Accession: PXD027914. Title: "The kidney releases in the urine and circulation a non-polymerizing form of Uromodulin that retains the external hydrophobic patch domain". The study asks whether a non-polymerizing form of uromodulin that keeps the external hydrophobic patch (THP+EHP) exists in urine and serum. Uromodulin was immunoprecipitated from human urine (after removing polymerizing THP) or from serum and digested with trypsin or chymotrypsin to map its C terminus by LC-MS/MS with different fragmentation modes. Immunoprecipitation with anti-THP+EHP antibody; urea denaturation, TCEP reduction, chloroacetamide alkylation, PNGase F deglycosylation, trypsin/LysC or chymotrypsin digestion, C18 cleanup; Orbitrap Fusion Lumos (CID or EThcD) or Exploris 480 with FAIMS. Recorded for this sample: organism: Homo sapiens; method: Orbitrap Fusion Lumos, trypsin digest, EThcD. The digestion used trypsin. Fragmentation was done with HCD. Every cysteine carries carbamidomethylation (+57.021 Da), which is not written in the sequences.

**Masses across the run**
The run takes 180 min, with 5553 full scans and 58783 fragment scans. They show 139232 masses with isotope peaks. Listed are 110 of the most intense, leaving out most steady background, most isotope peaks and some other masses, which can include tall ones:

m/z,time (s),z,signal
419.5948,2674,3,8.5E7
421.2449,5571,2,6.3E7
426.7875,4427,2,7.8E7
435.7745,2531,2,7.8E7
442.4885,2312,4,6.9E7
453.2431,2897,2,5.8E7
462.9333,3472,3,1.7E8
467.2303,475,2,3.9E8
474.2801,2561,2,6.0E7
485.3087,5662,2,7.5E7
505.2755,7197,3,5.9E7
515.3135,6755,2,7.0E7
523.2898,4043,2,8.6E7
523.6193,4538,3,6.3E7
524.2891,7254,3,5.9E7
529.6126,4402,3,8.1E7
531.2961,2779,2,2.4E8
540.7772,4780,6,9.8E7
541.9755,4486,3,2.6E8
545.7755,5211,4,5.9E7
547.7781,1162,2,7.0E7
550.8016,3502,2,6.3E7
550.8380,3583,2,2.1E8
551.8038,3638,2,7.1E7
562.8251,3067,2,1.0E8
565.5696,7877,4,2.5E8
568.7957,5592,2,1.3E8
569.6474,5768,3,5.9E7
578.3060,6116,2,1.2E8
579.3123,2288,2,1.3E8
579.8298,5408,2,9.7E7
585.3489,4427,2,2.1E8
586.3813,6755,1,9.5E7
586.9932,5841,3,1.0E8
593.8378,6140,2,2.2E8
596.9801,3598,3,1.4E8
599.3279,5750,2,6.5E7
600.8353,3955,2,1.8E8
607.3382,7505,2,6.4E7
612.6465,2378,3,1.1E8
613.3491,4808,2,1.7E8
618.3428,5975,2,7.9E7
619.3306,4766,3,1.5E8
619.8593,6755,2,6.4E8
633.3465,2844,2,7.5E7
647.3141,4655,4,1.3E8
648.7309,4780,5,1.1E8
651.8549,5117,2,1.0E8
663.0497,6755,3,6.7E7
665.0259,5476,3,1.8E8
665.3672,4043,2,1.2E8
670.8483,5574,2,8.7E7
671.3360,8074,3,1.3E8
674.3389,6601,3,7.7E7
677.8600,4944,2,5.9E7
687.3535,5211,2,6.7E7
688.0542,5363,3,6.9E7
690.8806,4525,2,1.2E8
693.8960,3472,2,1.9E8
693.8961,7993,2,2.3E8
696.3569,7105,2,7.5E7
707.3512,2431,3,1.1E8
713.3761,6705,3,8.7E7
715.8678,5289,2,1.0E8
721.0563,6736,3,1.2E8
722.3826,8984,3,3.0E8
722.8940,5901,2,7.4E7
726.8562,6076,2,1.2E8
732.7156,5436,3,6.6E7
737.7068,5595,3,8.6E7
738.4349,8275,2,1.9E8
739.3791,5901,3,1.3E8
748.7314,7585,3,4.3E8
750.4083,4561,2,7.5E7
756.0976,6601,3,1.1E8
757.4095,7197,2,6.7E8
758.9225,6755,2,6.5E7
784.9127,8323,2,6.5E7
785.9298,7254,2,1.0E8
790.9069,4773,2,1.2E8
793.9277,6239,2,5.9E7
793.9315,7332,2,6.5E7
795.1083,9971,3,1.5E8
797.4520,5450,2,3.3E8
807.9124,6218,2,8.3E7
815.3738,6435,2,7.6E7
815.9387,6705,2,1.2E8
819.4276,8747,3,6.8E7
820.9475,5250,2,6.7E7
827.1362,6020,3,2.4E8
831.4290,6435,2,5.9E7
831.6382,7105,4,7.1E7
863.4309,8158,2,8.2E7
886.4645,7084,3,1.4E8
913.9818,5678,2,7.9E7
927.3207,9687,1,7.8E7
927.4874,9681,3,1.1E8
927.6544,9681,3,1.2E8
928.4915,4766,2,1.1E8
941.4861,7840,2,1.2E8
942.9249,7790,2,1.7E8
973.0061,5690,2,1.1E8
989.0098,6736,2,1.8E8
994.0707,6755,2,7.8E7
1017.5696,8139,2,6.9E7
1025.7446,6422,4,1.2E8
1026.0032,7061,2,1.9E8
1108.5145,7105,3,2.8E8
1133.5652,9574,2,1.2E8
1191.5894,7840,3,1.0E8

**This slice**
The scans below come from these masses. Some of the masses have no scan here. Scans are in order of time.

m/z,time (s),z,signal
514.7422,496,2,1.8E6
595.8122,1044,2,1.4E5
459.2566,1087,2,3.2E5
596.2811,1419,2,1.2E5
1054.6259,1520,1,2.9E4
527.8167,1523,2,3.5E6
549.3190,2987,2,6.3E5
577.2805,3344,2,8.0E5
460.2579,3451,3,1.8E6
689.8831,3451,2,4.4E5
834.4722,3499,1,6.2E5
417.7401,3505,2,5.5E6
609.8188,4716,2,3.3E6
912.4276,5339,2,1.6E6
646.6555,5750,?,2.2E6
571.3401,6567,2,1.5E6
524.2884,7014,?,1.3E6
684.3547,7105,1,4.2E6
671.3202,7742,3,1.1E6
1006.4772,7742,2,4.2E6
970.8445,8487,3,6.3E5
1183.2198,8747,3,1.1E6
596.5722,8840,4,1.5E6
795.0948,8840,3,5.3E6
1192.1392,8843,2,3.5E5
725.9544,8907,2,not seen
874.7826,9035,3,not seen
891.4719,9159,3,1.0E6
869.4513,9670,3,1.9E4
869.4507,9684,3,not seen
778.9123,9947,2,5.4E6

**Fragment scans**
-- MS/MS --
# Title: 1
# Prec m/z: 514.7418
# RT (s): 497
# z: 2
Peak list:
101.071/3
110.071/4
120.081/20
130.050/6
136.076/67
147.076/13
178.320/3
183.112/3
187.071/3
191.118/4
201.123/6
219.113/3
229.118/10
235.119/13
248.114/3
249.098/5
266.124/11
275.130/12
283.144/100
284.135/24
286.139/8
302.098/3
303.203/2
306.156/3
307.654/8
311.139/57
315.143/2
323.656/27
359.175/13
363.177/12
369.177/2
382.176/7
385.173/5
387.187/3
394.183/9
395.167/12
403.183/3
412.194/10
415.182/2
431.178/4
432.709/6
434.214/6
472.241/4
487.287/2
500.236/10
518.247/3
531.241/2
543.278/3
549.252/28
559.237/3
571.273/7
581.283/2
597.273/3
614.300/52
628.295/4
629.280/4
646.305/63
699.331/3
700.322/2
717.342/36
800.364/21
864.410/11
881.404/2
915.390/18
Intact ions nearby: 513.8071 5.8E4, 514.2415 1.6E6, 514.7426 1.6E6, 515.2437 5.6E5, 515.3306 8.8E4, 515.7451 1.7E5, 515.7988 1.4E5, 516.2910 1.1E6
What it could be: {"IDGEPNNGGR": "probable"}
Assigned peaks: 201.123 -> a2 | 229.118 -> b2 | 286.139 -> b3 | 307.654 -> y6++ | 387.187 -> a4 | 415.182 -> b4 | 597.273 -> y6-NH3 | 614.300 -> y6 | 800.364 -> y8 | 915.390 -> y9

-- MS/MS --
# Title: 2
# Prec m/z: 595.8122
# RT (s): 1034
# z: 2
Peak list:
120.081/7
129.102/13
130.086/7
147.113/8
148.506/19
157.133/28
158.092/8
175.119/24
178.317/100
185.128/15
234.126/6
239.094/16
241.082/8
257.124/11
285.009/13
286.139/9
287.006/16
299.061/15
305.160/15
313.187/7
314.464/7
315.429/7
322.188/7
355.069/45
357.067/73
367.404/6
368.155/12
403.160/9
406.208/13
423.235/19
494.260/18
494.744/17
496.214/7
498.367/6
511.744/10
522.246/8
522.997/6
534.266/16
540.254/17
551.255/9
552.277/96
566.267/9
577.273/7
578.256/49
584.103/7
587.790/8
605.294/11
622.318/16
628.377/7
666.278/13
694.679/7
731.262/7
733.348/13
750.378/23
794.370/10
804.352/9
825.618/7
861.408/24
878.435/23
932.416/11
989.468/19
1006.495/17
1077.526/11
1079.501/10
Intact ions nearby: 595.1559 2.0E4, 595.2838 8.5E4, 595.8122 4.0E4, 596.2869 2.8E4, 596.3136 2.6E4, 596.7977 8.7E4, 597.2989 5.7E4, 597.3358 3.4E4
What it could be: {"LAQQQQAFEK": "confident"}
Assigned peaks: 120.081 -> Imm-F | 129.102 -> y1-H2O | 130.086 -> y1-NH3 | 147.113 -> y1 | 157.133 -> a2 | 185.128 -> b2 | 313.187 -> b3 | 423.235 -> b4-H2O | 494.260 -> y4 | 494.744 -> y8-H2O++ | 552.277 -> b5-NH3 | 605.294 -> y5-NH3 | 622.318 -> y5 | 733.348 -> y6-NH3 | 750.378 -> y6 | 861.408 -> y7-NH3 | 878.435 -> y7 | 989.468 -> y8-NH3 | 1006.495 -> y8 | 1077.526 -> y9
Looks chimeric with: IGDIKGESMDK/2 at m/z 596.80, with 286.139 -> b3 | 666.278 -> y6 | 794.370 -> y7 | 1079.501 -> y10

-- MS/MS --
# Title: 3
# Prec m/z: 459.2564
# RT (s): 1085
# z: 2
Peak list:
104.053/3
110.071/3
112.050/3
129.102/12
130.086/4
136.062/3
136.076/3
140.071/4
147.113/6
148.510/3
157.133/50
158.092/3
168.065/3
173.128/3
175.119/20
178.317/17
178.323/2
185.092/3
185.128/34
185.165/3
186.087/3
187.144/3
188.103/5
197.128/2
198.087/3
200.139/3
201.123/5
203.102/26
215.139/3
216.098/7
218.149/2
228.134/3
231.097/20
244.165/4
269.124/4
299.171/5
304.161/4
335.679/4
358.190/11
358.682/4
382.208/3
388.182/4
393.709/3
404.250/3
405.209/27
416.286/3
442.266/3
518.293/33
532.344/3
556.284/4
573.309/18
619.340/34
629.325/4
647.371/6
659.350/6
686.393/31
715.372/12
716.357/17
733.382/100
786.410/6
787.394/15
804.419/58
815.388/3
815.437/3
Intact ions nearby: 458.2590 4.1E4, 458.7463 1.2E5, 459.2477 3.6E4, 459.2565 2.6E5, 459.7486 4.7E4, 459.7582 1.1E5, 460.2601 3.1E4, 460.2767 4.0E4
What it could be: {"LANTLTER": "confident"}
Assigned peaks: 157.133 -> a2 | 158.092 -> y1-NH3 | 175.119 -> y1 | 185.128 -> b2 | 186.087 -> internal AN | 187.144 -> internal TL-CO | 188.103 -> internal NT-CO | 197.128 -> internal TL-H2O | 198.087 -> internal NT-H2O | 203.102 -> internal TE-CO | 215.139 -> internal TL | 216.098 -> internal NT | 231.097 -> internal TE | 299.171 -> b3 | 304.161 -> y2 | 358.190 -> y6-H2O++ | 358.682 -> y6-NH3++ | 382.208 -> b4-H2O | 388.182 -> y3-NH3 | 393.709 -> y7-H2O++ | 405.209 -> y3 | 518.293 -> y4 | 619.340 -> y5 | 715.372 -> y6-H2O | 716.357 -> y6-NH3 | 733.382 -> y6 | 786.410 -> y7-H2O | 787.394 -> y7-NH3 | 804.419 -> y7

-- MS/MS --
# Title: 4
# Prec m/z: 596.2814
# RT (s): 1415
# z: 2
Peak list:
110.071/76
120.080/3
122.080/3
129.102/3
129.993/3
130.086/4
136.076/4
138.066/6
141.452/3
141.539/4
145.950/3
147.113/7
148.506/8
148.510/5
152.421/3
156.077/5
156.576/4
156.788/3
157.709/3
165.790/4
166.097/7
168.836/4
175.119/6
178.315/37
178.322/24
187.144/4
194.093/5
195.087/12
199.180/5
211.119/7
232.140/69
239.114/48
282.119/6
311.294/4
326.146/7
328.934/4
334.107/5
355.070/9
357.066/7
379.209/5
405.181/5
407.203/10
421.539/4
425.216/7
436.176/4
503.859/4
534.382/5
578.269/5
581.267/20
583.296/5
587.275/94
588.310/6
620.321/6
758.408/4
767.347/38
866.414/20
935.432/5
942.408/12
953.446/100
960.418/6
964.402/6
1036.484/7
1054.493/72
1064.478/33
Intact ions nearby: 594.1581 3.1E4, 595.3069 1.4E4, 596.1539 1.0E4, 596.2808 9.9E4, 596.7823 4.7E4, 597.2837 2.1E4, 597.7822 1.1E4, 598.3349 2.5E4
What it could be: unidentified

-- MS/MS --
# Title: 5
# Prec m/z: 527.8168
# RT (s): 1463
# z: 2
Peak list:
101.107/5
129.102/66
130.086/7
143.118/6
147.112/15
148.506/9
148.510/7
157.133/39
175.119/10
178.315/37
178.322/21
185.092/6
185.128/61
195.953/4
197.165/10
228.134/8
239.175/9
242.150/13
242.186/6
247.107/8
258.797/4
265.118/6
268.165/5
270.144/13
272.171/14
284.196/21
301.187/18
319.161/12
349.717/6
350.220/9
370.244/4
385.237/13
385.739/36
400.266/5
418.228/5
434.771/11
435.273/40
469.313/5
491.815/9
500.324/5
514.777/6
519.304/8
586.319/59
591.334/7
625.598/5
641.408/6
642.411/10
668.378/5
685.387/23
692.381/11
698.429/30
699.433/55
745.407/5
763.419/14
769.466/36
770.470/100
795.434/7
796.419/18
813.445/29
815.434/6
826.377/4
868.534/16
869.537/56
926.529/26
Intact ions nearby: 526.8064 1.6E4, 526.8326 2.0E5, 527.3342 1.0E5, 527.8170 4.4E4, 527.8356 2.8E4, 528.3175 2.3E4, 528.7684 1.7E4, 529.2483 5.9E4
What it could be: {"KIQVPAVGDK": "confident"}
Assigned peaks: 101.107 -> a1 | 129.102 -> y1-H2O | 130.086 -> y1-NH3 | 147.112 -> y1 | 228.134 -> internal AVG | 242.186 -> b2 | 268.165 -> internal VPA | 319.161 -> y3 | 370.244 -> b3 | 418.228 -> y4 | 469.313 -> b4 | 519.304 -> precursor-NH3++ | 586.319 -> y6 | 685.387 -> y7 | 795.434 -> y8-H2O | 796.419 -> y8-NH3 | 813.445 -> y8 | 926.529 -> y9
Looks chimeric with: ALVAGLQKPR/2 at m/z 526.83, with 175.119 -> y1 | 185.128 -> b2 | 272.171 -> y2 | 284.196 -> b3 | 400.266 -> y3 | 641.408 -> y5 | 698.429 -> y6 | 769.466 -> y7 | 868.534 -> y8

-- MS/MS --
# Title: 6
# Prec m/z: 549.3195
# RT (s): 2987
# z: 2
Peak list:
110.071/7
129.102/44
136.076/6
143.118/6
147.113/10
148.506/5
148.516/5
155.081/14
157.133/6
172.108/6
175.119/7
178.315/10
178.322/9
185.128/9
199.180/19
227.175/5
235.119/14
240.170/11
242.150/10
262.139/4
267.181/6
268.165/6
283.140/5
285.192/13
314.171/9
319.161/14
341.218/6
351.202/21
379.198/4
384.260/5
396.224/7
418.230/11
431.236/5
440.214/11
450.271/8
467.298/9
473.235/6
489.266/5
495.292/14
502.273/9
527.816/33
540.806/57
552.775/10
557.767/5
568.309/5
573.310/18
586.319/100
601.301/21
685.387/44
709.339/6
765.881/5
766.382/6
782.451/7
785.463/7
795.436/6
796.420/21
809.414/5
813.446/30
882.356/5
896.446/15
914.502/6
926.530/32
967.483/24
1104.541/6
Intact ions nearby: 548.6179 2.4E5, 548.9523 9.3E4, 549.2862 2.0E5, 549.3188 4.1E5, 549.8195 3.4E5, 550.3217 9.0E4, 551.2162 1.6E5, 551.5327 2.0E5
Against scan 5, the neutral mass is about 43.01 Da heavier. Recurring here: scan 5's y1, y3, y4, y6, y7, y8 and y9. Moved by the same mass: that scan's b2 to 285.192.
What it could be: {"[Carbamyl]-KIQVPAVGDK": "probable"}
Assigned peaks: 129.102 -> y1-H2O | 147.113 -> y1 | 172.108 -> b1 | 242.150 -> internal IQ | 262.139 -> y2 | 267.181 -> b2-H2O | 268.165 -> b2-NH3 | 285.192 -> b2 | 319.161 -> y3 | 341.218 -> internal IQV | 396.224 -> b3-NH3 | 418.230 -> y4 | 440.214 -> internal PAVGD | 489.266 -> y5 | 495.292 -> b4-NH3 | 540.806 -> precursor-NH3++ | 568.309 -> y6-H2O | 586.319 -> y6 | 685.387 -> y7 | 795.436 -> y8-H2O | 796.420 -> y8-NH3 | 813.446 -> y8 | 926.530 -> y9

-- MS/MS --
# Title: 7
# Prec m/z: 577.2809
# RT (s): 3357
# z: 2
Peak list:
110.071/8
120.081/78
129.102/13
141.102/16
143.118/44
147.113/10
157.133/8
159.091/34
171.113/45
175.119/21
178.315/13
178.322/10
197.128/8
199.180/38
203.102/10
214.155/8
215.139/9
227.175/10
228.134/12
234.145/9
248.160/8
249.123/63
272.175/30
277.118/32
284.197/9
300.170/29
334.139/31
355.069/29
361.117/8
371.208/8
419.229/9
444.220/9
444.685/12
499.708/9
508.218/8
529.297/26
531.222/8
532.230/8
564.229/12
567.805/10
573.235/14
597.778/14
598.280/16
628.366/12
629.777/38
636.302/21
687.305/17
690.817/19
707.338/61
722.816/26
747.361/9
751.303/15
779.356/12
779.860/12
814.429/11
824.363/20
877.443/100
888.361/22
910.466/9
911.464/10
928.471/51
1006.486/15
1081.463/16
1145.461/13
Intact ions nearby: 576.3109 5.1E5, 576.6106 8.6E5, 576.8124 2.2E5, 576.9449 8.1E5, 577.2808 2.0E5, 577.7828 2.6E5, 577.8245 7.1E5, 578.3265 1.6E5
What it could be: unknown
A peptide near this m/z would explain some peaks: VALWLEQHQDM[Oxidation]ADR/3 at m/z 576.61, with 171.113 -> b2 | 175.119 -> y1 | 284.197 -> b3 | 508.218 -> y4 | 751.303 -> y6 | 888.361 -> y7 | 1145.461 -> y9

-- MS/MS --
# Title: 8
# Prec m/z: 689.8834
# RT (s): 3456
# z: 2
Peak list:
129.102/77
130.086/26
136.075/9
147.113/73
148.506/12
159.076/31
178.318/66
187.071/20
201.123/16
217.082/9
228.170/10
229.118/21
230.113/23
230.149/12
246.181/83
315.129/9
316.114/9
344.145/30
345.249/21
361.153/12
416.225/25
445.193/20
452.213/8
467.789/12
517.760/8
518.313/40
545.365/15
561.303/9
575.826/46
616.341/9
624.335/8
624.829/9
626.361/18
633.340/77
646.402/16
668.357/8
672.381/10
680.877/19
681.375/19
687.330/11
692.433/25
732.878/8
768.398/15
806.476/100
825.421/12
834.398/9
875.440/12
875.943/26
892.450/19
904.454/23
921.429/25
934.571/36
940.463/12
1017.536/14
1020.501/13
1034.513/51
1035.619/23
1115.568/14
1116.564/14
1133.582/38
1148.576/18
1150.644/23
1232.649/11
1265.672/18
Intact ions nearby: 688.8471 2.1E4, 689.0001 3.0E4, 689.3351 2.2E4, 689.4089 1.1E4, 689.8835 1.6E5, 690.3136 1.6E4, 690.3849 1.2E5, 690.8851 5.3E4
What it could be: {"IDDTKNFSLVVK": "confident"}
Assigned peaks: 129.102 -> y1-H2O | 130.086 -> y1-NH3 | 147.113 -> y1 | 201.123 -> a2 | 217.082 -> internal DT | 228.170 -> y2-H2O | 229.118 -> b2 | 230.149 -> internal TK | 246.181 -> y2 | 344.145 -> b3 | 345.249 -> y3 | 445.193 -> b4 | 452.213 -> b8-H2O++ | 467.789 -> y8++ | 517.760 -> b9++ | 518.313 -> y9++ | 545.365 -> y5 | 575.826 -> y10++ | 624.335 -> y11-H2O++ | 624.829 -> y11-NH3++ | 633.340 -> y11++ | 680.877 -> precursor-H2O++ | 681.375 -> precursor-NH3++ | 687.330 -> b6 | 692.433 -> y6 | 806.476 -> y7 | 834.398 -> b7 | 921.429 -> b8 | 934.571 -> y8 | 1034.513 -> b9 | 1035.619 -> y9 | 1115.568 -> b10-H2O | 1116.564 -> b10-NH3 | 1133.582 -> b10 | 1150.644 -> y10 | 1232.649 -> b11 | 1265.672 -> y11

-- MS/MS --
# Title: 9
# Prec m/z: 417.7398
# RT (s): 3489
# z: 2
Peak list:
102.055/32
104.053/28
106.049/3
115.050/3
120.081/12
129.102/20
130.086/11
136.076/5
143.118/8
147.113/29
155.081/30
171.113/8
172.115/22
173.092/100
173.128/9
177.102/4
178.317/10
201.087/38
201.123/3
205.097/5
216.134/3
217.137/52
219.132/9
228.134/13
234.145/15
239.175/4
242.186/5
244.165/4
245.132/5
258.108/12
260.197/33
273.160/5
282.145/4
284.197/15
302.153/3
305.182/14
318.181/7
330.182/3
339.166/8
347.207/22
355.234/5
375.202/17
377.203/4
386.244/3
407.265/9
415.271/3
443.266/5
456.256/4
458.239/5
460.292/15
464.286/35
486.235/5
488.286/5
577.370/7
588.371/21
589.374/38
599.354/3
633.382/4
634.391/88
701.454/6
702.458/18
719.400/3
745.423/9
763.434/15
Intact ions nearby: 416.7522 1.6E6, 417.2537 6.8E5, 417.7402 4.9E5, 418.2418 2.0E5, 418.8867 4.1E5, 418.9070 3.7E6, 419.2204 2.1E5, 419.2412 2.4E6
What it could be: {"AEGLGFLK": "confident"}
Assigned peaks: 102.055 -> Imm-E | 120.081 -> Imm-F | 129.102 -> y1-H2O | 130.086 -> y1-NH3 | 143.118 -> internal GL-CO | 147.113 -> y1 | 171.113 -> internal GL | 173.092 -> a2 | 177.102 -> internal GF-CO | 201.087 -> b2 | 205.097 -> internal GF | 228.134 -> internal GLG | 242.186 -> y2-H2O | 258.108 -> b3 | 260.197 -> y2 | 318.181 -> internal LGF | 375.202 -> internal GLGF | 407.265 -> y3 | 464.286 -> y4 | 577.370 -> y5 | 634.391 -> y6 | 745.423 -> y7-H2O | 763.434 -> y7
Looks chimeric with: MLGLLASK/2 at m/z 416.75, with 234.145 -> y2 | 245.132 -> b2 | 302.153 -> b3 | 305.182 -> y3 | 588.371 -> y6 | 599.354 -> b6 | 701.454 -> y7

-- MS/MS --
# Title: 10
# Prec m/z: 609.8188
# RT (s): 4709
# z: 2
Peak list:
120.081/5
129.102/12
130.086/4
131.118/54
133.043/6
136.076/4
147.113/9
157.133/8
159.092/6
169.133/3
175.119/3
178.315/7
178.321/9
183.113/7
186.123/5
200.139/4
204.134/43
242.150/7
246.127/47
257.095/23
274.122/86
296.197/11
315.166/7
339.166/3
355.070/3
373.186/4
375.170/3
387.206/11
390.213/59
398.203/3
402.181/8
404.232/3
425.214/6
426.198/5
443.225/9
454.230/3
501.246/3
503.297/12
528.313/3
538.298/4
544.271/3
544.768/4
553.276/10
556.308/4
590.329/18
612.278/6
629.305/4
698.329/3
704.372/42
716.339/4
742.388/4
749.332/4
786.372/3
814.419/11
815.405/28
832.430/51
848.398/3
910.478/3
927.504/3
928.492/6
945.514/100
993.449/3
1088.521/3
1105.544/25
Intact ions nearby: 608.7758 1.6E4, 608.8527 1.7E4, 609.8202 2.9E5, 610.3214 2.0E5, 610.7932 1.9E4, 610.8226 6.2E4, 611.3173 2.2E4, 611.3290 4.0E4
What it could be: {"LCLQNSLWGK": "confident"}
Assigned peaks: 129.102 -> y1-H2O | 130.086 -> y1-NH3 | 133.043 -> Imm-C(cam) | 147.113 -> y1 | 159.092 -> Imm-W | 186.123 -> y2-H2O | 204.134 -> y2 | 242.150 -> internal LQ | 246.127 -> a2 | 274.122 -> b2 | 315.166 -> internal NSL | 373.186 -> y3-NH3 | 387.206 -> b3 | 390.213 -> y3 | 402.181 -> internal CLQ | 443.225 -> internal LQNS | 501.246 -> internal NSLW | 503.297 -> y4 | 544.271 -> y9-H2O++ | 544.768 -> y9-NH3++ | 553.276 -> y9++ | 590.329 -> y5 | 612.278 -> b5-NH3 | 629.305 -> b5 | 698.329 -> b6-H2O | 704.372 -> y6 | 716.339 -> b6 | 814.419 -> y7-H2O | 815.405 -> y7-NH3 | 832.430 -> y7 | 927.504 -> y8-H2O | 928.492 -> y8-NH3 | 945.514 -> y8 | 1088.521 -> y9-NH3 | 1105.544 -> y9

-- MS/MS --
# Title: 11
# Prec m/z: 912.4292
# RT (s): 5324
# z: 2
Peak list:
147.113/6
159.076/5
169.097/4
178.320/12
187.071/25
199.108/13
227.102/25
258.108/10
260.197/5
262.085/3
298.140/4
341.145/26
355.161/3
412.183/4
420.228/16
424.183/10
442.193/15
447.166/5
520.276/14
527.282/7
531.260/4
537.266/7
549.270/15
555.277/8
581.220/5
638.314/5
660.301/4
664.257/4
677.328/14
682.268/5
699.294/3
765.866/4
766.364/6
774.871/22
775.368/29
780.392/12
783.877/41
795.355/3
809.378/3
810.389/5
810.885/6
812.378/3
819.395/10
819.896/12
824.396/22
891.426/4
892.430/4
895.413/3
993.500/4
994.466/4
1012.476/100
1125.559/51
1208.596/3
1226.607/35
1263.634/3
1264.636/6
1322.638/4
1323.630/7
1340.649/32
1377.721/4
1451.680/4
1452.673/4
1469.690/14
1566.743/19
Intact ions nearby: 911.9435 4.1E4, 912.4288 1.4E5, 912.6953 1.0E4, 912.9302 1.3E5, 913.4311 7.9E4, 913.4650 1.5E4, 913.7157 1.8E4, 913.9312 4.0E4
What it could be: {"GEAPENTLTSFQECLK": "confident"}
Assigned peaks: 147.113 -> y1 | 159.076 -> a2 | 169.097 -> internal AP | 187.071 -> b2 | 199.108 -> internal PE-CO | 227.102 -> internal PE | 258.108 -> b3 | 260.197 -> y2 | 298.140 -> internal EAP | 341.145 -> internal PEN | 355.161 -> b4 | 412.183 -> internal APEN | 420.228 -> y3 | 442.193 -> internal PENT | 531.260 -> y4-H2O | 549.270 -> y4 | 555.277 -> internal PENTL | 581.220 -> b6-NH3 | 660.301 -> y5-NH3 | 677.328 -> y5 | 682.268 -> b7-NH3 | 699.294 -> b7 | 774.871 -> y13-H2O++ | 775.368 -> y13-NH3++ | 783.877 -> y13++ | 795.355 -> b8-NH3 | 810.389 -> y14-H2O++ | 810.885 -> y14-NH3++ | 812.378 -> b8 | 819.395 -> y14++ | 819.896 -> y14++ iso1 | 824.396 -> y6 | 895.413 -> b9-H2O | 994.466 -> y8-H2O | 1012.476 -> y8 | 1125.559 -> y9 | 1208.596 -> y10-H2O | 1226.607 -> y10 | 1322.638 -> y11-H2O | 1323.630 -> y11-NH3 | 1340.649 -> y11 | 1451.680 -> y12-H2O | 1452.673 -> y12-NH3 | 1469.690 -> y12 | 1566.743 -> y13

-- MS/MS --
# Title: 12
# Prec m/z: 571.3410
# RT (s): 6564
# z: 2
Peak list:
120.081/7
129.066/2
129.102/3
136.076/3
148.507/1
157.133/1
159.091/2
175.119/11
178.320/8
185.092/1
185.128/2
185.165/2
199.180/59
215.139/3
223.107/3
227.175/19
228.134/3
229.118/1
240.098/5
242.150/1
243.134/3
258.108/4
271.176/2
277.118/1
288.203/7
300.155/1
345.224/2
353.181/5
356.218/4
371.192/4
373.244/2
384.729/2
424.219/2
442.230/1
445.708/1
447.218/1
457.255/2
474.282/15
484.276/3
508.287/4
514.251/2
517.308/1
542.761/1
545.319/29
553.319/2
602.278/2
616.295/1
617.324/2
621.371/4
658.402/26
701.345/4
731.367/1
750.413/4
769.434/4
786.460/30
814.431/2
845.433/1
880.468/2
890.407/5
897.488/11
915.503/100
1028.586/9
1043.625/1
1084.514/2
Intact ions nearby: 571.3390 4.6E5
What it could be: {"LIEQLAWLR": "probable"}
Assigned peaks: 157.133 -> internal LA-CO | 159.091 -> Imm-W | 175.119 -> y1 | 185.128 -> internal LA | 199.180 -> a2 | 215.139 -> internal IE-CO | 227.175 -> b2 | 240.098 -> internal EQ-H2O | 242.150 -> internal QL | 243.134 -> internal IE | 258.108 -> internal EQ | 271.176 -> y2-NH3 | 288.203 -> y2 | 353.181 -> internal IEQ-H2O | 356.218 -> b3 | 371.192 -> internal IEQ | 442.230 -> internal EQLA | 457.255 -> y3-NH3 | 474.282 -> y3 | 484.276 -> b4 | 545.319 -> y4 | 658.402 -> y5 | 769.434 -> y6-NH3 | 786.460 -> y6 | 897.488 -> y7-H2O | 915.503 -> y7 | 1028.586 -> y8

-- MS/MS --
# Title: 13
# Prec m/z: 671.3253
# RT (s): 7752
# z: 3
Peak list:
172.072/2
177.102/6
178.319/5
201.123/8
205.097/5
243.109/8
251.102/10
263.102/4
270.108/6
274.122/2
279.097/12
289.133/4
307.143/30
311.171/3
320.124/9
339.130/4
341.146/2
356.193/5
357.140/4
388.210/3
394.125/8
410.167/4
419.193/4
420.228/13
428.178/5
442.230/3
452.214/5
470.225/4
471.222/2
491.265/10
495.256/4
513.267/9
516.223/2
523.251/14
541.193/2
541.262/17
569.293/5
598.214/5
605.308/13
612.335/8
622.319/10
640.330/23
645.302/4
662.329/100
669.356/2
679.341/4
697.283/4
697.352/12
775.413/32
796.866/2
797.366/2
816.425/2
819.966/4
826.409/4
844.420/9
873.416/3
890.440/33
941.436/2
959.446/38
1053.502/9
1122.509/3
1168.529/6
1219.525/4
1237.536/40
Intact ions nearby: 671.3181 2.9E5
What it could be: {"APDGSIVGFDYDIGNALCK": "probable"}
Assigned peaks: 172.072 -> internal GN | 177.102 -> internal GF-CO | 201.123 -> internal SI | 205.097 -> internal GF | 243.109 -> internal GNA | 251.102 -> internal DY-CO | 263.102 -> internal FD | 270.108 -> internal PDG | 274.122 -> internal LC | 279.097 -> internal DY | 289.133 -> y2-H2O | 307.143 -> y2 | 320.124 -> internal GFD | 341.146 -> b4 | 356.193 -> internal IGNA | 357.140 -> internal PDGS | 388.210 -> y7++ | 394.125 -> internal DYD | 410.167 -> b5-H2O | 419.193 -> internal VGFD | 420.228 -> y3 | 428.178 -> b5 | 470.225 -> internal PDGSI | 491.265 -> y4 | 513.267 -> a6 | 523.251 -> b6-H2O | 541.193 -> internal FDYD | 541.262 -> b6 | 569.293 -> internal PDGSIV | 605.308 -> y5 | 612.335 -> a7 | 622.319 -> b7-H2O | 640.330 -> b7 | 645.302 -> y6-NH3 | 662.329 -> y6 | 669.356 -> a8 | 679.341 -> b8-H2O | 697.352 -> b8 | 775.413 -> y7 | 816.425 -> a9 | 826.409 -> b9-H2O | 844.420 -> b9 | 873.416 -> y8-NH3 | 890.440 -> y8 | 941.436 -> b10-H2O | 959.446 -> b10 | 1053.502 -> y9 | 1122.509 -> b11 | 1168.529 -> y10 | 1219.525 -> b12-H2O | 1237.536 -> b12

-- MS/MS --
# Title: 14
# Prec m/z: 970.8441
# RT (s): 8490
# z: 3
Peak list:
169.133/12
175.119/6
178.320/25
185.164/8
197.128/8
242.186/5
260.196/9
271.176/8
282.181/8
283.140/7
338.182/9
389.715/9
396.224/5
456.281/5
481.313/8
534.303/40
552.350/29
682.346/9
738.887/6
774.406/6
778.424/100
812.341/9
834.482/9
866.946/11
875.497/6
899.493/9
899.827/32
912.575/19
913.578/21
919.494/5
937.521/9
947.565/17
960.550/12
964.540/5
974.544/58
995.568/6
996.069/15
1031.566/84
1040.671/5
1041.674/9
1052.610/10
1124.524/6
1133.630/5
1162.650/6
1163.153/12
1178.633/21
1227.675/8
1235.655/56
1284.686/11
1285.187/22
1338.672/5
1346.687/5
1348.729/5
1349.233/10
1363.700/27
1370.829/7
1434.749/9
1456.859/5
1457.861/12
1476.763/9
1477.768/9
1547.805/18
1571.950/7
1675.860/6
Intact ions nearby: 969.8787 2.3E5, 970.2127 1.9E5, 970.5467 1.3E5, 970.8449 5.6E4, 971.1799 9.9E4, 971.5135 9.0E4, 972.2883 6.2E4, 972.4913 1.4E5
What it could be: {"KAAPLAPNALGEDDLAQGFGPVPFPVYR": "confident"}
Assigned peaks: 169.133 -> internal PV-CO | 175.119 -> y1 | 197.128 -> internal PV | 271.176 -> b3 | 282.181 -> internal APL | 283.140 -> internal APN | 338.182 -> y2 | 389.715 -> y6++ | 396.224 -> internal LAPN | 481.313 -> b5 | 534.303 -> y4 | 552.350 -> b6 | 682.346 -> b14++ | 738.887 -> b15++ | 774.406 -> b16++ | 778.424 -> y6 | 834.482 -> b9 | 866.946 -> b18++ | 947.565 -> b10 | 974.544 -> y8 | 1031.566 -> y9 | 1133.630 -> b12 | 1178.633 -> y10 | 1235.655 -> y11 | 1346.687 -> y12-NH3 | 1434.749 -> y13 | 1476.763 -> b15 | 1477.768 -> b15 iso1 | 1547.805 -> b16 | 1675.860 -> b17
Looks chimeric with: VLKDEGYIAGYQISSEIKPLLSIELK/3 at m/z 969.54, with 260.196 -> y2 | 456.281 -> b4 | 912.575 -> y8 | 1040.671 -> y9 | 1456.859 -> y13

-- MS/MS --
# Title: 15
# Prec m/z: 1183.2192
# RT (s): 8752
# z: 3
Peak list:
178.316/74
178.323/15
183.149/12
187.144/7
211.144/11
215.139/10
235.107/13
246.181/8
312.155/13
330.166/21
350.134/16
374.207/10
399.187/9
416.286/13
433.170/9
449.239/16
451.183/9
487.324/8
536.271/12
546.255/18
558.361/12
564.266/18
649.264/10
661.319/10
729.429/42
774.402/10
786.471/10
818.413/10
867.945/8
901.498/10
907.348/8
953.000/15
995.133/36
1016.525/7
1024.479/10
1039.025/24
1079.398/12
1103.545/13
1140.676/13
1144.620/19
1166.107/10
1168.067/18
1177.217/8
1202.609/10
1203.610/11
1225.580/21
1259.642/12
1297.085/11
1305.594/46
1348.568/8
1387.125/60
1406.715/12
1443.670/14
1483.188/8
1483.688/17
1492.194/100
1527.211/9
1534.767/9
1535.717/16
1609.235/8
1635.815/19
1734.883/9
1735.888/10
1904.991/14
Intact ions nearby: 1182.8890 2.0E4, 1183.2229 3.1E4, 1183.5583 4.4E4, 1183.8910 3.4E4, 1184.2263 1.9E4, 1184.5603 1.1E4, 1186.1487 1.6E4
What it could be: {"LTDFSPIYCDEEGDGLVTQFDKDDVEAAGLVK isolated at M+1": "confident"}
Assigned peaks: 183.149 -> internal PI-CO | 187.144 -> a2 | 211.144 -> internal PI | 215.139 -> b2 | 235.107 -> internal FS | 246.181 -> y2 | 312.155 -> b3-H2O | 330.166 -> b3 | 350.134 -> internal DFS | 374.207 -> internal PIY | 416.286 -> y4 | 451.183 -> internal TDFS | 487.324 -> y5 | 536.271 -> a5 | 546.255 -> b5-H2O | 558.361 -> y6 | 564.266 -> b5 | 649.264 -> internal PIYCD | 661.319 -> b6 | 774.402 -> b7 | 786.471 -> y8 | 818.413 -> y15++ | 867.945 -> y16++ | 901.498 -> y9 | 953.000 -> y18++ | 1016.525 -> y10 | 1039.025 -> y20++ | 1103.545 -> y21++ | 1144.620 -> y11 | 1168.067 -> y22++ | 1177.217 -> precursor-NH3+++ | 1225.580 -> y23++ | 1259.642 -> y12 | 1297.085 -> y24-NH3++ | 1305.594 -> y24++ | 1387.125 -> y25++ | 1406.715 -> y13 | 1443.670 -> y26++ | 1483.188 -> y27-H2O++ | 1483.688 -> y27-NH3++ | 1492.194 -> y27++ | 1527.211 -> y28-NH3++ | 1534.767 -> y14 | 1535.717 -> y28++ | 1609.235 -> y29++ | 1635.815 -> y15 | 1734.883 -> y16 | 1735.888 -> y16 iso1 | 1904.991 -> y18

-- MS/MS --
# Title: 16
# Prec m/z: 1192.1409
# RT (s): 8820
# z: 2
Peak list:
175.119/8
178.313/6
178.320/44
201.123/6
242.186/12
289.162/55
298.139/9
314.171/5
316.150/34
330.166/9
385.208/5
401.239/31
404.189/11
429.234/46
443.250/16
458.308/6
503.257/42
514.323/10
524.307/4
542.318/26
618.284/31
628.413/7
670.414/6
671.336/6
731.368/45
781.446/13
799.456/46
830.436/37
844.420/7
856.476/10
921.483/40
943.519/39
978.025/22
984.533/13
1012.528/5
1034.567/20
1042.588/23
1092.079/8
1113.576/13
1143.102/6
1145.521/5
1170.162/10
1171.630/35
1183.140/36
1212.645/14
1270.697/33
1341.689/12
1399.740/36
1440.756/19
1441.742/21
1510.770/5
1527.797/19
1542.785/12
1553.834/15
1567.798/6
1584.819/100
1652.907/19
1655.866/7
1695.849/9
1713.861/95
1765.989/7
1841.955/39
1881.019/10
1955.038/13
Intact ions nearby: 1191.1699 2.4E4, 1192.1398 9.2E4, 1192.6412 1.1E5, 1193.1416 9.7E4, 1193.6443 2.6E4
What it could be: {"VTDILKEGQEVEVLVLDVDNR": "confident"}
Assigned peaks: 175.119 -> y1 | 201.123 -> b2 | 242.186 -> internal LK | 289.162 -> y2 | 298.139 -> b3-H2O | 316.150 -> b3 | 330.166 -> internal TDI | 401.239 -> a4 | 404.189 -> y3 | 429.234 -> b4 | 443.250 -> internal TDIL | 503.257 -> y4 | 514.323 -> a5 | 524.307 -> b5-H2O | 542.318 -> b5 | 618.284 -> y5 | 670.414 -> b6 | 731.368 -> y6 | 781.446 -> b7-H2O | 799.456 -> b7 | 830.436 -> y7 | 856.476 -> b8 | 921.483 -> y16++ | 943.519 -> y8 | 978.025 -> y17++ | 984.533 -> b9 | 1034.567 -> y18++ | 1042.588 -> y9 | 1092.079 -> y19++ | 1113.576 -> b10 | 1171.630 -> y10 | 1183.140 -> precursor-H2O++ | 1212.645 -> b11 | 1270.697 -> y11 | 1341.689 -> b12 | 1399.740 -> y12 | 1440.756 -> b13 | 1510.770 -> y13-NH3 | 1527.797 -> y13 | 1553.834 -> b14 | 1567.798 -> y14-NH3 | 1584.819 -> y14 | 1652.907 -> b15 | 1695.849 -> y15-H2O | 1713.861 -> y15 | 1765.989 -> b16 | 1841.955 -> y16 | 1881.019 -> b17 | 1955.038 -> y17

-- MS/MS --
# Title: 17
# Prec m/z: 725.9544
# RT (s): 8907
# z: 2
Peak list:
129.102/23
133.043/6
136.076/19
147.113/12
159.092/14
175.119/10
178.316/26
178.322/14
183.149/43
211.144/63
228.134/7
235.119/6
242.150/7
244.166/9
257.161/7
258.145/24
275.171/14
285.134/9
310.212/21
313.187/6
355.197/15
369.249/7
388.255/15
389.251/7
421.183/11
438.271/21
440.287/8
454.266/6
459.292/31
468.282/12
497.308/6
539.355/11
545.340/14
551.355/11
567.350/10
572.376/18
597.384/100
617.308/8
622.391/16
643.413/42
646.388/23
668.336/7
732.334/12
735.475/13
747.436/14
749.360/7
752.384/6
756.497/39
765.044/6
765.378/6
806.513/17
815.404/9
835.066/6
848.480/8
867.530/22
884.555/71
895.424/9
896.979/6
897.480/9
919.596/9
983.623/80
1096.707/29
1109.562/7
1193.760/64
What it could be: {"SGLPLVQLAIALQK": "confident"}
Assigned peaks: 129.102 -> y1-H2O | 147.113 -> y1 | 183.149 -> internal LP-CO | 211.144 -> internal LP | 228.134 -> internal VQ | 242.150 -> internal QL | 257.161 -> y2-H2O | 258.145 -> b3 | 275.171 -> y2 | 310.212 -> internal PLV | 313.187 -> internal QLA | 355.197 -> b4 | 369.249 -> internal LAIA | 388.255 -> y3 | 438.271 -> internal PLVQ | 440.287 -> a5 | 459.292 -> y4 | 468.282 -> b5 | 539.355 -> a6 | 551.355 -> internal PLVQL | 567.350 -> b6 | 572.376 -> y5 | 597.384 -> y11++ | 622.391 -> internal PLVQLA | 643.413 -> y6 | 756.497 -> y7 | 867.530 -> y8-NH3 | 884.555 -> y8 | 983.623 -> y9 | 1096.707 -> y10 | 1193.760 -> y11

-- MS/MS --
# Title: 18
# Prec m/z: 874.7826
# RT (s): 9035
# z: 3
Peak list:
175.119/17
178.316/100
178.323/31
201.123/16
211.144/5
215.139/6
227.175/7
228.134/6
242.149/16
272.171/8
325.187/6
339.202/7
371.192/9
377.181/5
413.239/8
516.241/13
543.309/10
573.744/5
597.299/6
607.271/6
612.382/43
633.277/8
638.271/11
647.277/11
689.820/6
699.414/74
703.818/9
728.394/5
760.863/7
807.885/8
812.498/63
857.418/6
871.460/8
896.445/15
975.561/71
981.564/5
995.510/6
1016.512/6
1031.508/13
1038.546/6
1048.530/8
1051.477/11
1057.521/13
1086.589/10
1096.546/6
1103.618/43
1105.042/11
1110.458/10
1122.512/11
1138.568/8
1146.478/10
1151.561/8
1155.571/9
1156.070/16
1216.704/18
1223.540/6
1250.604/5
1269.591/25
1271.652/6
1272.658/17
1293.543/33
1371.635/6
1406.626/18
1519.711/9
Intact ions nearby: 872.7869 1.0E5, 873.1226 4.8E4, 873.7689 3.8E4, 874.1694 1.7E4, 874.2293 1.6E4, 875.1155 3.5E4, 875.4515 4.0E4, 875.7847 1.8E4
What it could be: {"FAM[Oxidation]SSFKDESFILQYLSPQVIR": "probable"}
Assigned peaks: 175.119 -> y1 | 201.123 -> internal LS | 227.175 -> internal IL | 228.134 -> internal QV | 242.149 -> internal LQ | 325.187 -> internal PQV | 543.309 -> y9-H2O++ | 573.744 -> b10++ | 612.382 -> y5 | 638.271 -> b11-H2O++ | 647.277 -> b11++ | 699.414 -> y6 | 703.818 -> b12++ | 812.498 -> y7 | 975.561 -> y8 | 1086.589 -> y9-NH3 | 1103.618 -> y9 | 1146.478 -> b10 | 1216.704 -> y10 | 1293.543 -> b11 | 1406.626 -> b12 | 1519.711 -> b13

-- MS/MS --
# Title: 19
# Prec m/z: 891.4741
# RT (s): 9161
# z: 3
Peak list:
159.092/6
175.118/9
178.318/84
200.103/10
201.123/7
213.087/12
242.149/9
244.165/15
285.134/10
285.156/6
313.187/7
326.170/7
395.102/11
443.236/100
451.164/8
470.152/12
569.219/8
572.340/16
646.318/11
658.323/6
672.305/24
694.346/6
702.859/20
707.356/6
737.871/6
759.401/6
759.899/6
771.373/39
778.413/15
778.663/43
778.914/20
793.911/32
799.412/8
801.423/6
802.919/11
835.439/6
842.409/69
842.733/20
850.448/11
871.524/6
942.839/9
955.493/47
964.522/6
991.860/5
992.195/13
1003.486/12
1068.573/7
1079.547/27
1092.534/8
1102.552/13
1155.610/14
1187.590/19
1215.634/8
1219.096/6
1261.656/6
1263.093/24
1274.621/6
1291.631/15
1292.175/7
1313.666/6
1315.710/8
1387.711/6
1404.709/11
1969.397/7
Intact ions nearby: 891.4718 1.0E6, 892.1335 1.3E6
What it could be: {"AQLSNLSHIDPDILSLLAVNDPGNR": "confident"}
Assigned peaks: 175.118 -> y1 | 200.103 -> b2 | 201.123 -> internal LS | 213.087 -> internal DP | 242.149 -> internal QL | 285.156 -> internal AVN | 313.187 -> b3 | 326.170 -> internal IDP | 443.236 -> y4 | 646.318 -> b12++ | 672.305 -> y6 | 694.346 -> b13-NH3++ | 702.859 -> b13++ | 759.401 -> b14++ | 759.899 -> b14++ iso1 | 771.373 -> y7 | 793.911 -> b15-H2O++ | 802.919 -> b15++ | 842.409 -> y8 | 850.448 -> b16-H2O++ | 955.493 -> y9 | 964.522 -> b9 | 1068.573 -> y10 | 1079.547 -> b10 | 1155.610 -> y11 | 1291.631 -> b12 | 1292.175 -> y24-H2O++ | 1404.709 -> b13

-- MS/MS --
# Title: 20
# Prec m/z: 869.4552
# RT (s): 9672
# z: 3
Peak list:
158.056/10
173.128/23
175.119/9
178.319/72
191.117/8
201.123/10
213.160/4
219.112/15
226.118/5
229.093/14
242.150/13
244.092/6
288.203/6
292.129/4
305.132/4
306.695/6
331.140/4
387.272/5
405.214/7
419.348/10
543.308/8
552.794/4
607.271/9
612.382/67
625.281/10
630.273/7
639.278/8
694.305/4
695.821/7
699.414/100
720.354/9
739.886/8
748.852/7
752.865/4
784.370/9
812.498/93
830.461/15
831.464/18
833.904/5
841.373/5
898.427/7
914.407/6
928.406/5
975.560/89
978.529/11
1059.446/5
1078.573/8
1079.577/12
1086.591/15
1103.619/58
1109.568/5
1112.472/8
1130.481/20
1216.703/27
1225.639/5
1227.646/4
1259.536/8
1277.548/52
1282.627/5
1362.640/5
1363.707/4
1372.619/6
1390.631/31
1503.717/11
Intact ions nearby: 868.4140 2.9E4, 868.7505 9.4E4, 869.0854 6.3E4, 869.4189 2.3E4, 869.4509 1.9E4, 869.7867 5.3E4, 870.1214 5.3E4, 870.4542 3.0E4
Compared with scan 18, this peptide measures about 15.98 Da lighter. The peaks in common include that scan's y1, y5, y6, y7, y8, y9 and y10. Shifted by that mass, divided by the ion's charge: scan 18's b10 to 1130.481, b11 to 1277.548, b11++ to 639.278, b12 to 1390.631, b12++ to 695.821.
What it could be: {"FAMSSFKDESFILQYLSPQVIR": "probable"}
Assigned peaks: 173.128 -> internal LS-CO | 175.119 -> y1 | 191.117 -> a2 | 201.123 -> internal LS | 213.160 -> internal VI | 219.112 -> b2 | 226.118 -> internal PQ | 242.150 -> internal LQ | 288.203 -> y2 | 292.129 -> internal QY | 306.695 -> y5++ | 387.272 -> y3 | 405.214 -> internal LQY | 543.308 -> y9-H2O++ | 612.382 -> y5 | 630.273 -> b11-H2O++ | 639.278 -> b11++ | 695.821 -> b12++ | 699.414 -> y6 | 812.498 -> y7 | 914.407 -> b8 | 975.560 -> y8 | 1086.591 -> y9-NH3 | 1103.619 -> y9 | 1112.472 -> b10-H2O | 1130.481 -> b10 | 1216.703 -> y10 | 1259.536 -> b11-H2O | 1277.548 -> b11 | 1362.640 -> a12 | 1372.619 -> b12-H2O | 1390.631 -> b12 | 1503.717 -> b13

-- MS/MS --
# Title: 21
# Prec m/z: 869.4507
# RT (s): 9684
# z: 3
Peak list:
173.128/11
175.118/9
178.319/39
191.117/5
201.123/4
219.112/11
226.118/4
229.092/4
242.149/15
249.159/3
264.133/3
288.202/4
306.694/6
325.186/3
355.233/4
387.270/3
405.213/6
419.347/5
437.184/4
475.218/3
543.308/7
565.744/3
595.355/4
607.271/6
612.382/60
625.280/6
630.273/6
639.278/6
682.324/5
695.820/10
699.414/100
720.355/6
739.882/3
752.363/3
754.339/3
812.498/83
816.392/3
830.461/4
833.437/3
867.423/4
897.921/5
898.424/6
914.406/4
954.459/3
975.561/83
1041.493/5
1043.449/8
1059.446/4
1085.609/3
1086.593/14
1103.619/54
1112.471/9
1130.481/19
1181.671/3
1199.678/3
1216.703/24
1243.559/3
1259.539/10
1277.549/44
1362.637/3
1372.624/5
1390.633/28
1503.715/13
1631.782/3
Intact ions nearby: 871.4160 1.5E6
The same precursor as scan 20 and at about the same time. Recurring here: that scan's y3, y5, y5++, y6, y7, y8, y9 and y10.
What it could be: {"FAMSSFKDESFILQYLSPQVIR": "confident"}
Assigned peaks: 173.128 -> internal LS-CO | 175.118 -> y1 | 191.117 -> a2 | 201.123 -> internal LS | 219.112 -> b2 | 226.118 -> internal PQ | 242.149 -> internal LQ | 288.202 -> y2 | 306.694 -> y5++ | 325.186 -> internal PQV | 355.233 -> internal ILQ | 387.270 -> y3 | 405.213 -> internal LQY | 437.184 -> b4 | 543.308 -> y9-H2O++ | 565.744 -> b10++ | 595.355 -> y5-NH3 | 612.382 -> y5 | 630.273 -> b11-H2O++ | 639.278 -> b11++ | 695.820 -> b12++ | 699.414 -> y6 | 752.363 -> b13++ | 812.498 -> y7 | 816.392 -> b14++ | 897.921 -> b15++ | 898.424 -> b15++ iso1 | 914.406 -> b8 | 954.459 -> b16++ | 975.561 -> y8 | 1043.449 -> b9 | 1085.609 -> y9-H2O | 1086.593 -> y9-NH3 | 1103.619 -> y9 | 1112.471 -> b10-H2O | 1130.481 -> b10 | 1199.678 -> y10-NH3 | 1216.703 -> y10 | 1259.539 -> b11-H2O | 1277.549 -> b11 | 1362.637 -> a12 | 1372.624 -> b12-H2O | 1390.633 -> b12 | 1503.715 -> b13 | 1631.782 -> b14

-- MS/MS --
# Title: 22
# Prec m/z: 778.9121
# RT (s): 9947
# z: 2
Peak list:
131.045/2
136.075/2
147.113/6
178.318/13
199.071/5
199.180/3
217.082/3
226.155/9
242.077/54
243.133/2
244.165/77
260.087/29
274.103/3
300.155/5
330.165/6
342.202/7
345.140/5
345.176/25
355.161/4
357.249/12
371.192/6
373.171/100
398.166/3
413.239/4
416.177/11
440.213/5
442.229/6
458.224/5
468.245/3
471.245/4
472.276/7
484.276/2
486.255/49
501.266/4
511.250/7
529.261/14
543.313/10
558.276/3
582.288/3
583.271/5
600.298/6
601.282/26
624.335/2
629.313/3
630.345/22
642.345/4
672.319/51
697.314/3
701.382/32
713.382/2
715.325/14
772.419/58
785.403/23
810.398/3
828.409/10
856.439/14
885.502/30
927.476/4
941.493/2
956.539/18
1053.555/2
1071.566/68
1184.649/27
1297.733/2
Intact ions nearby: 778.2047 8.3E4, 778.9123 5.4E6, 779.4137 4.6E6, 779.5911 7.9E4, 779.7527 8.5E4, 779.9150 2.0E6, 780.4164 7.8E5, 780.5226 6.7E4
What it could be: {"[Carbamyl]-SELIDAIAASADIPK": "probable"}
Assigned peaks: 131.045 -> b1 | 147.113 -> y1 | 226.155 -> y2-H2O | 242.077 -> b2-H2O | 243.133 -> internal EL | 244.165 -> y2 | 260.087 -> b2 | 274.103 -> internal SAD | 300.155 -> internal IDA | 342.202 -> internal LID | 345.140 -> internal ASAD | 345.176 -> a3 | 355.161 -> b3-H2O | 357.249 -> y3 | 371.192 -> internal DAIA | 373.171 -> b3 | 413.239 -> internal LIDA | 468.245 -> b4-H2O | 471.245 -> internal ELID | 472.276 -> y4 | 486.255 -> b4 | 543.313 -> y5 | 583.271 -> b5-H2O | 601.282 -> b5 | 630.345 -> y6 | 672.319 -> b6 | 701.382 -> y7 | 772.419 -> y8 | 785.403 -> b7 | 856.439 -> b8 | 885.502 -> y9 | 927.476 -> b9 | 956.539 -> y10 | 1053.555 -> y11-H2O | 1071.566 -> y11 | 1184.649 -> y12 | 1297.733 -> y13

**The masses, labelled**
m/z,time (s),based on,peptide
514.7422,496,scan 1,IDGEPNNGGR
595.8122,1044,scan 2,LAQQQQAFEK
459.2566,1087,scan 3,LANTLTER
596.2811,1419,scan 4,unknown
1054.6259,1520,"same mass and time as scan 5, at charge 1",KIQVPAVGDK
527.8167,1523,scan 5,KIQVPAVGDK
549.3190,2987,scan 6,[Carbamyl]-KIQVPAVGDK
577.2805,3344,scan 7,unknown
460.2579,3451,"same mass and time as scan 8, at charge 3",IDDTKNFSLVVK
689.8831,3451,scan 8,IDDTKNFSLVVK
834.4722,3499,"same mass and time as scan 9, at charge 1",AEGLGFLK
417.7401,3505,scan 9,AEGLGFLK
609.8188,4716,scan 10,LCLQNSLWGK
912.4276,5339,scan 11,GEAPENTLTSFQECLK
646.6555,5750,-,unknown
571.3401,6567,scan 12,LIEQLAWLR
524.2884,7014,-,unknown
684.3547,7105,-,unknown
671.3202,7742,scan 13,APDGSIVGFDYDIGNALCK
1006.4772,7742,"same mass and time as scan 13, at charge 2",APDGSIVGFDYDIGNALCK
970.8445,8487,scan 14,KAAPLAPNALGEDDLAQGFGPVPFPVYR
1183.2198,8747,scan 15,LTDFSPIYCDEEGDGLVTQFDKDDVEAAGLVK isolated at M+1
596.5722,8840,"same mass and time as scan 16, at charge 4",VTDILKEGQEVEVLVLDVDNR
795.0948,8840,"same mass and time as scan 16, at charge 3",VTDILKEGQEVEVLVLDVDNR
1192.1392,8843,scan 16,VTDILKEGQEVEVLVLDVDNR
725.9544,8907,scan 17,SGLPLVQLAIALQK
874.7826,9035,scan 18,FAM[Oxidation]SSFKDESFILQYLSPQVIR
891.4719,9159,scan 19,AQLSNLSHIDPDILSLLAVNDPGNR
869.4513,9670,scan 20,FAMSSFKDESFILQYLSPQVIR
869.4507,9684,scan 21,FAMSSFKDESFILQYLSPQVIR
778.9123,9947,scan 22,[Carbamyl]-SELIDAIAASADIPK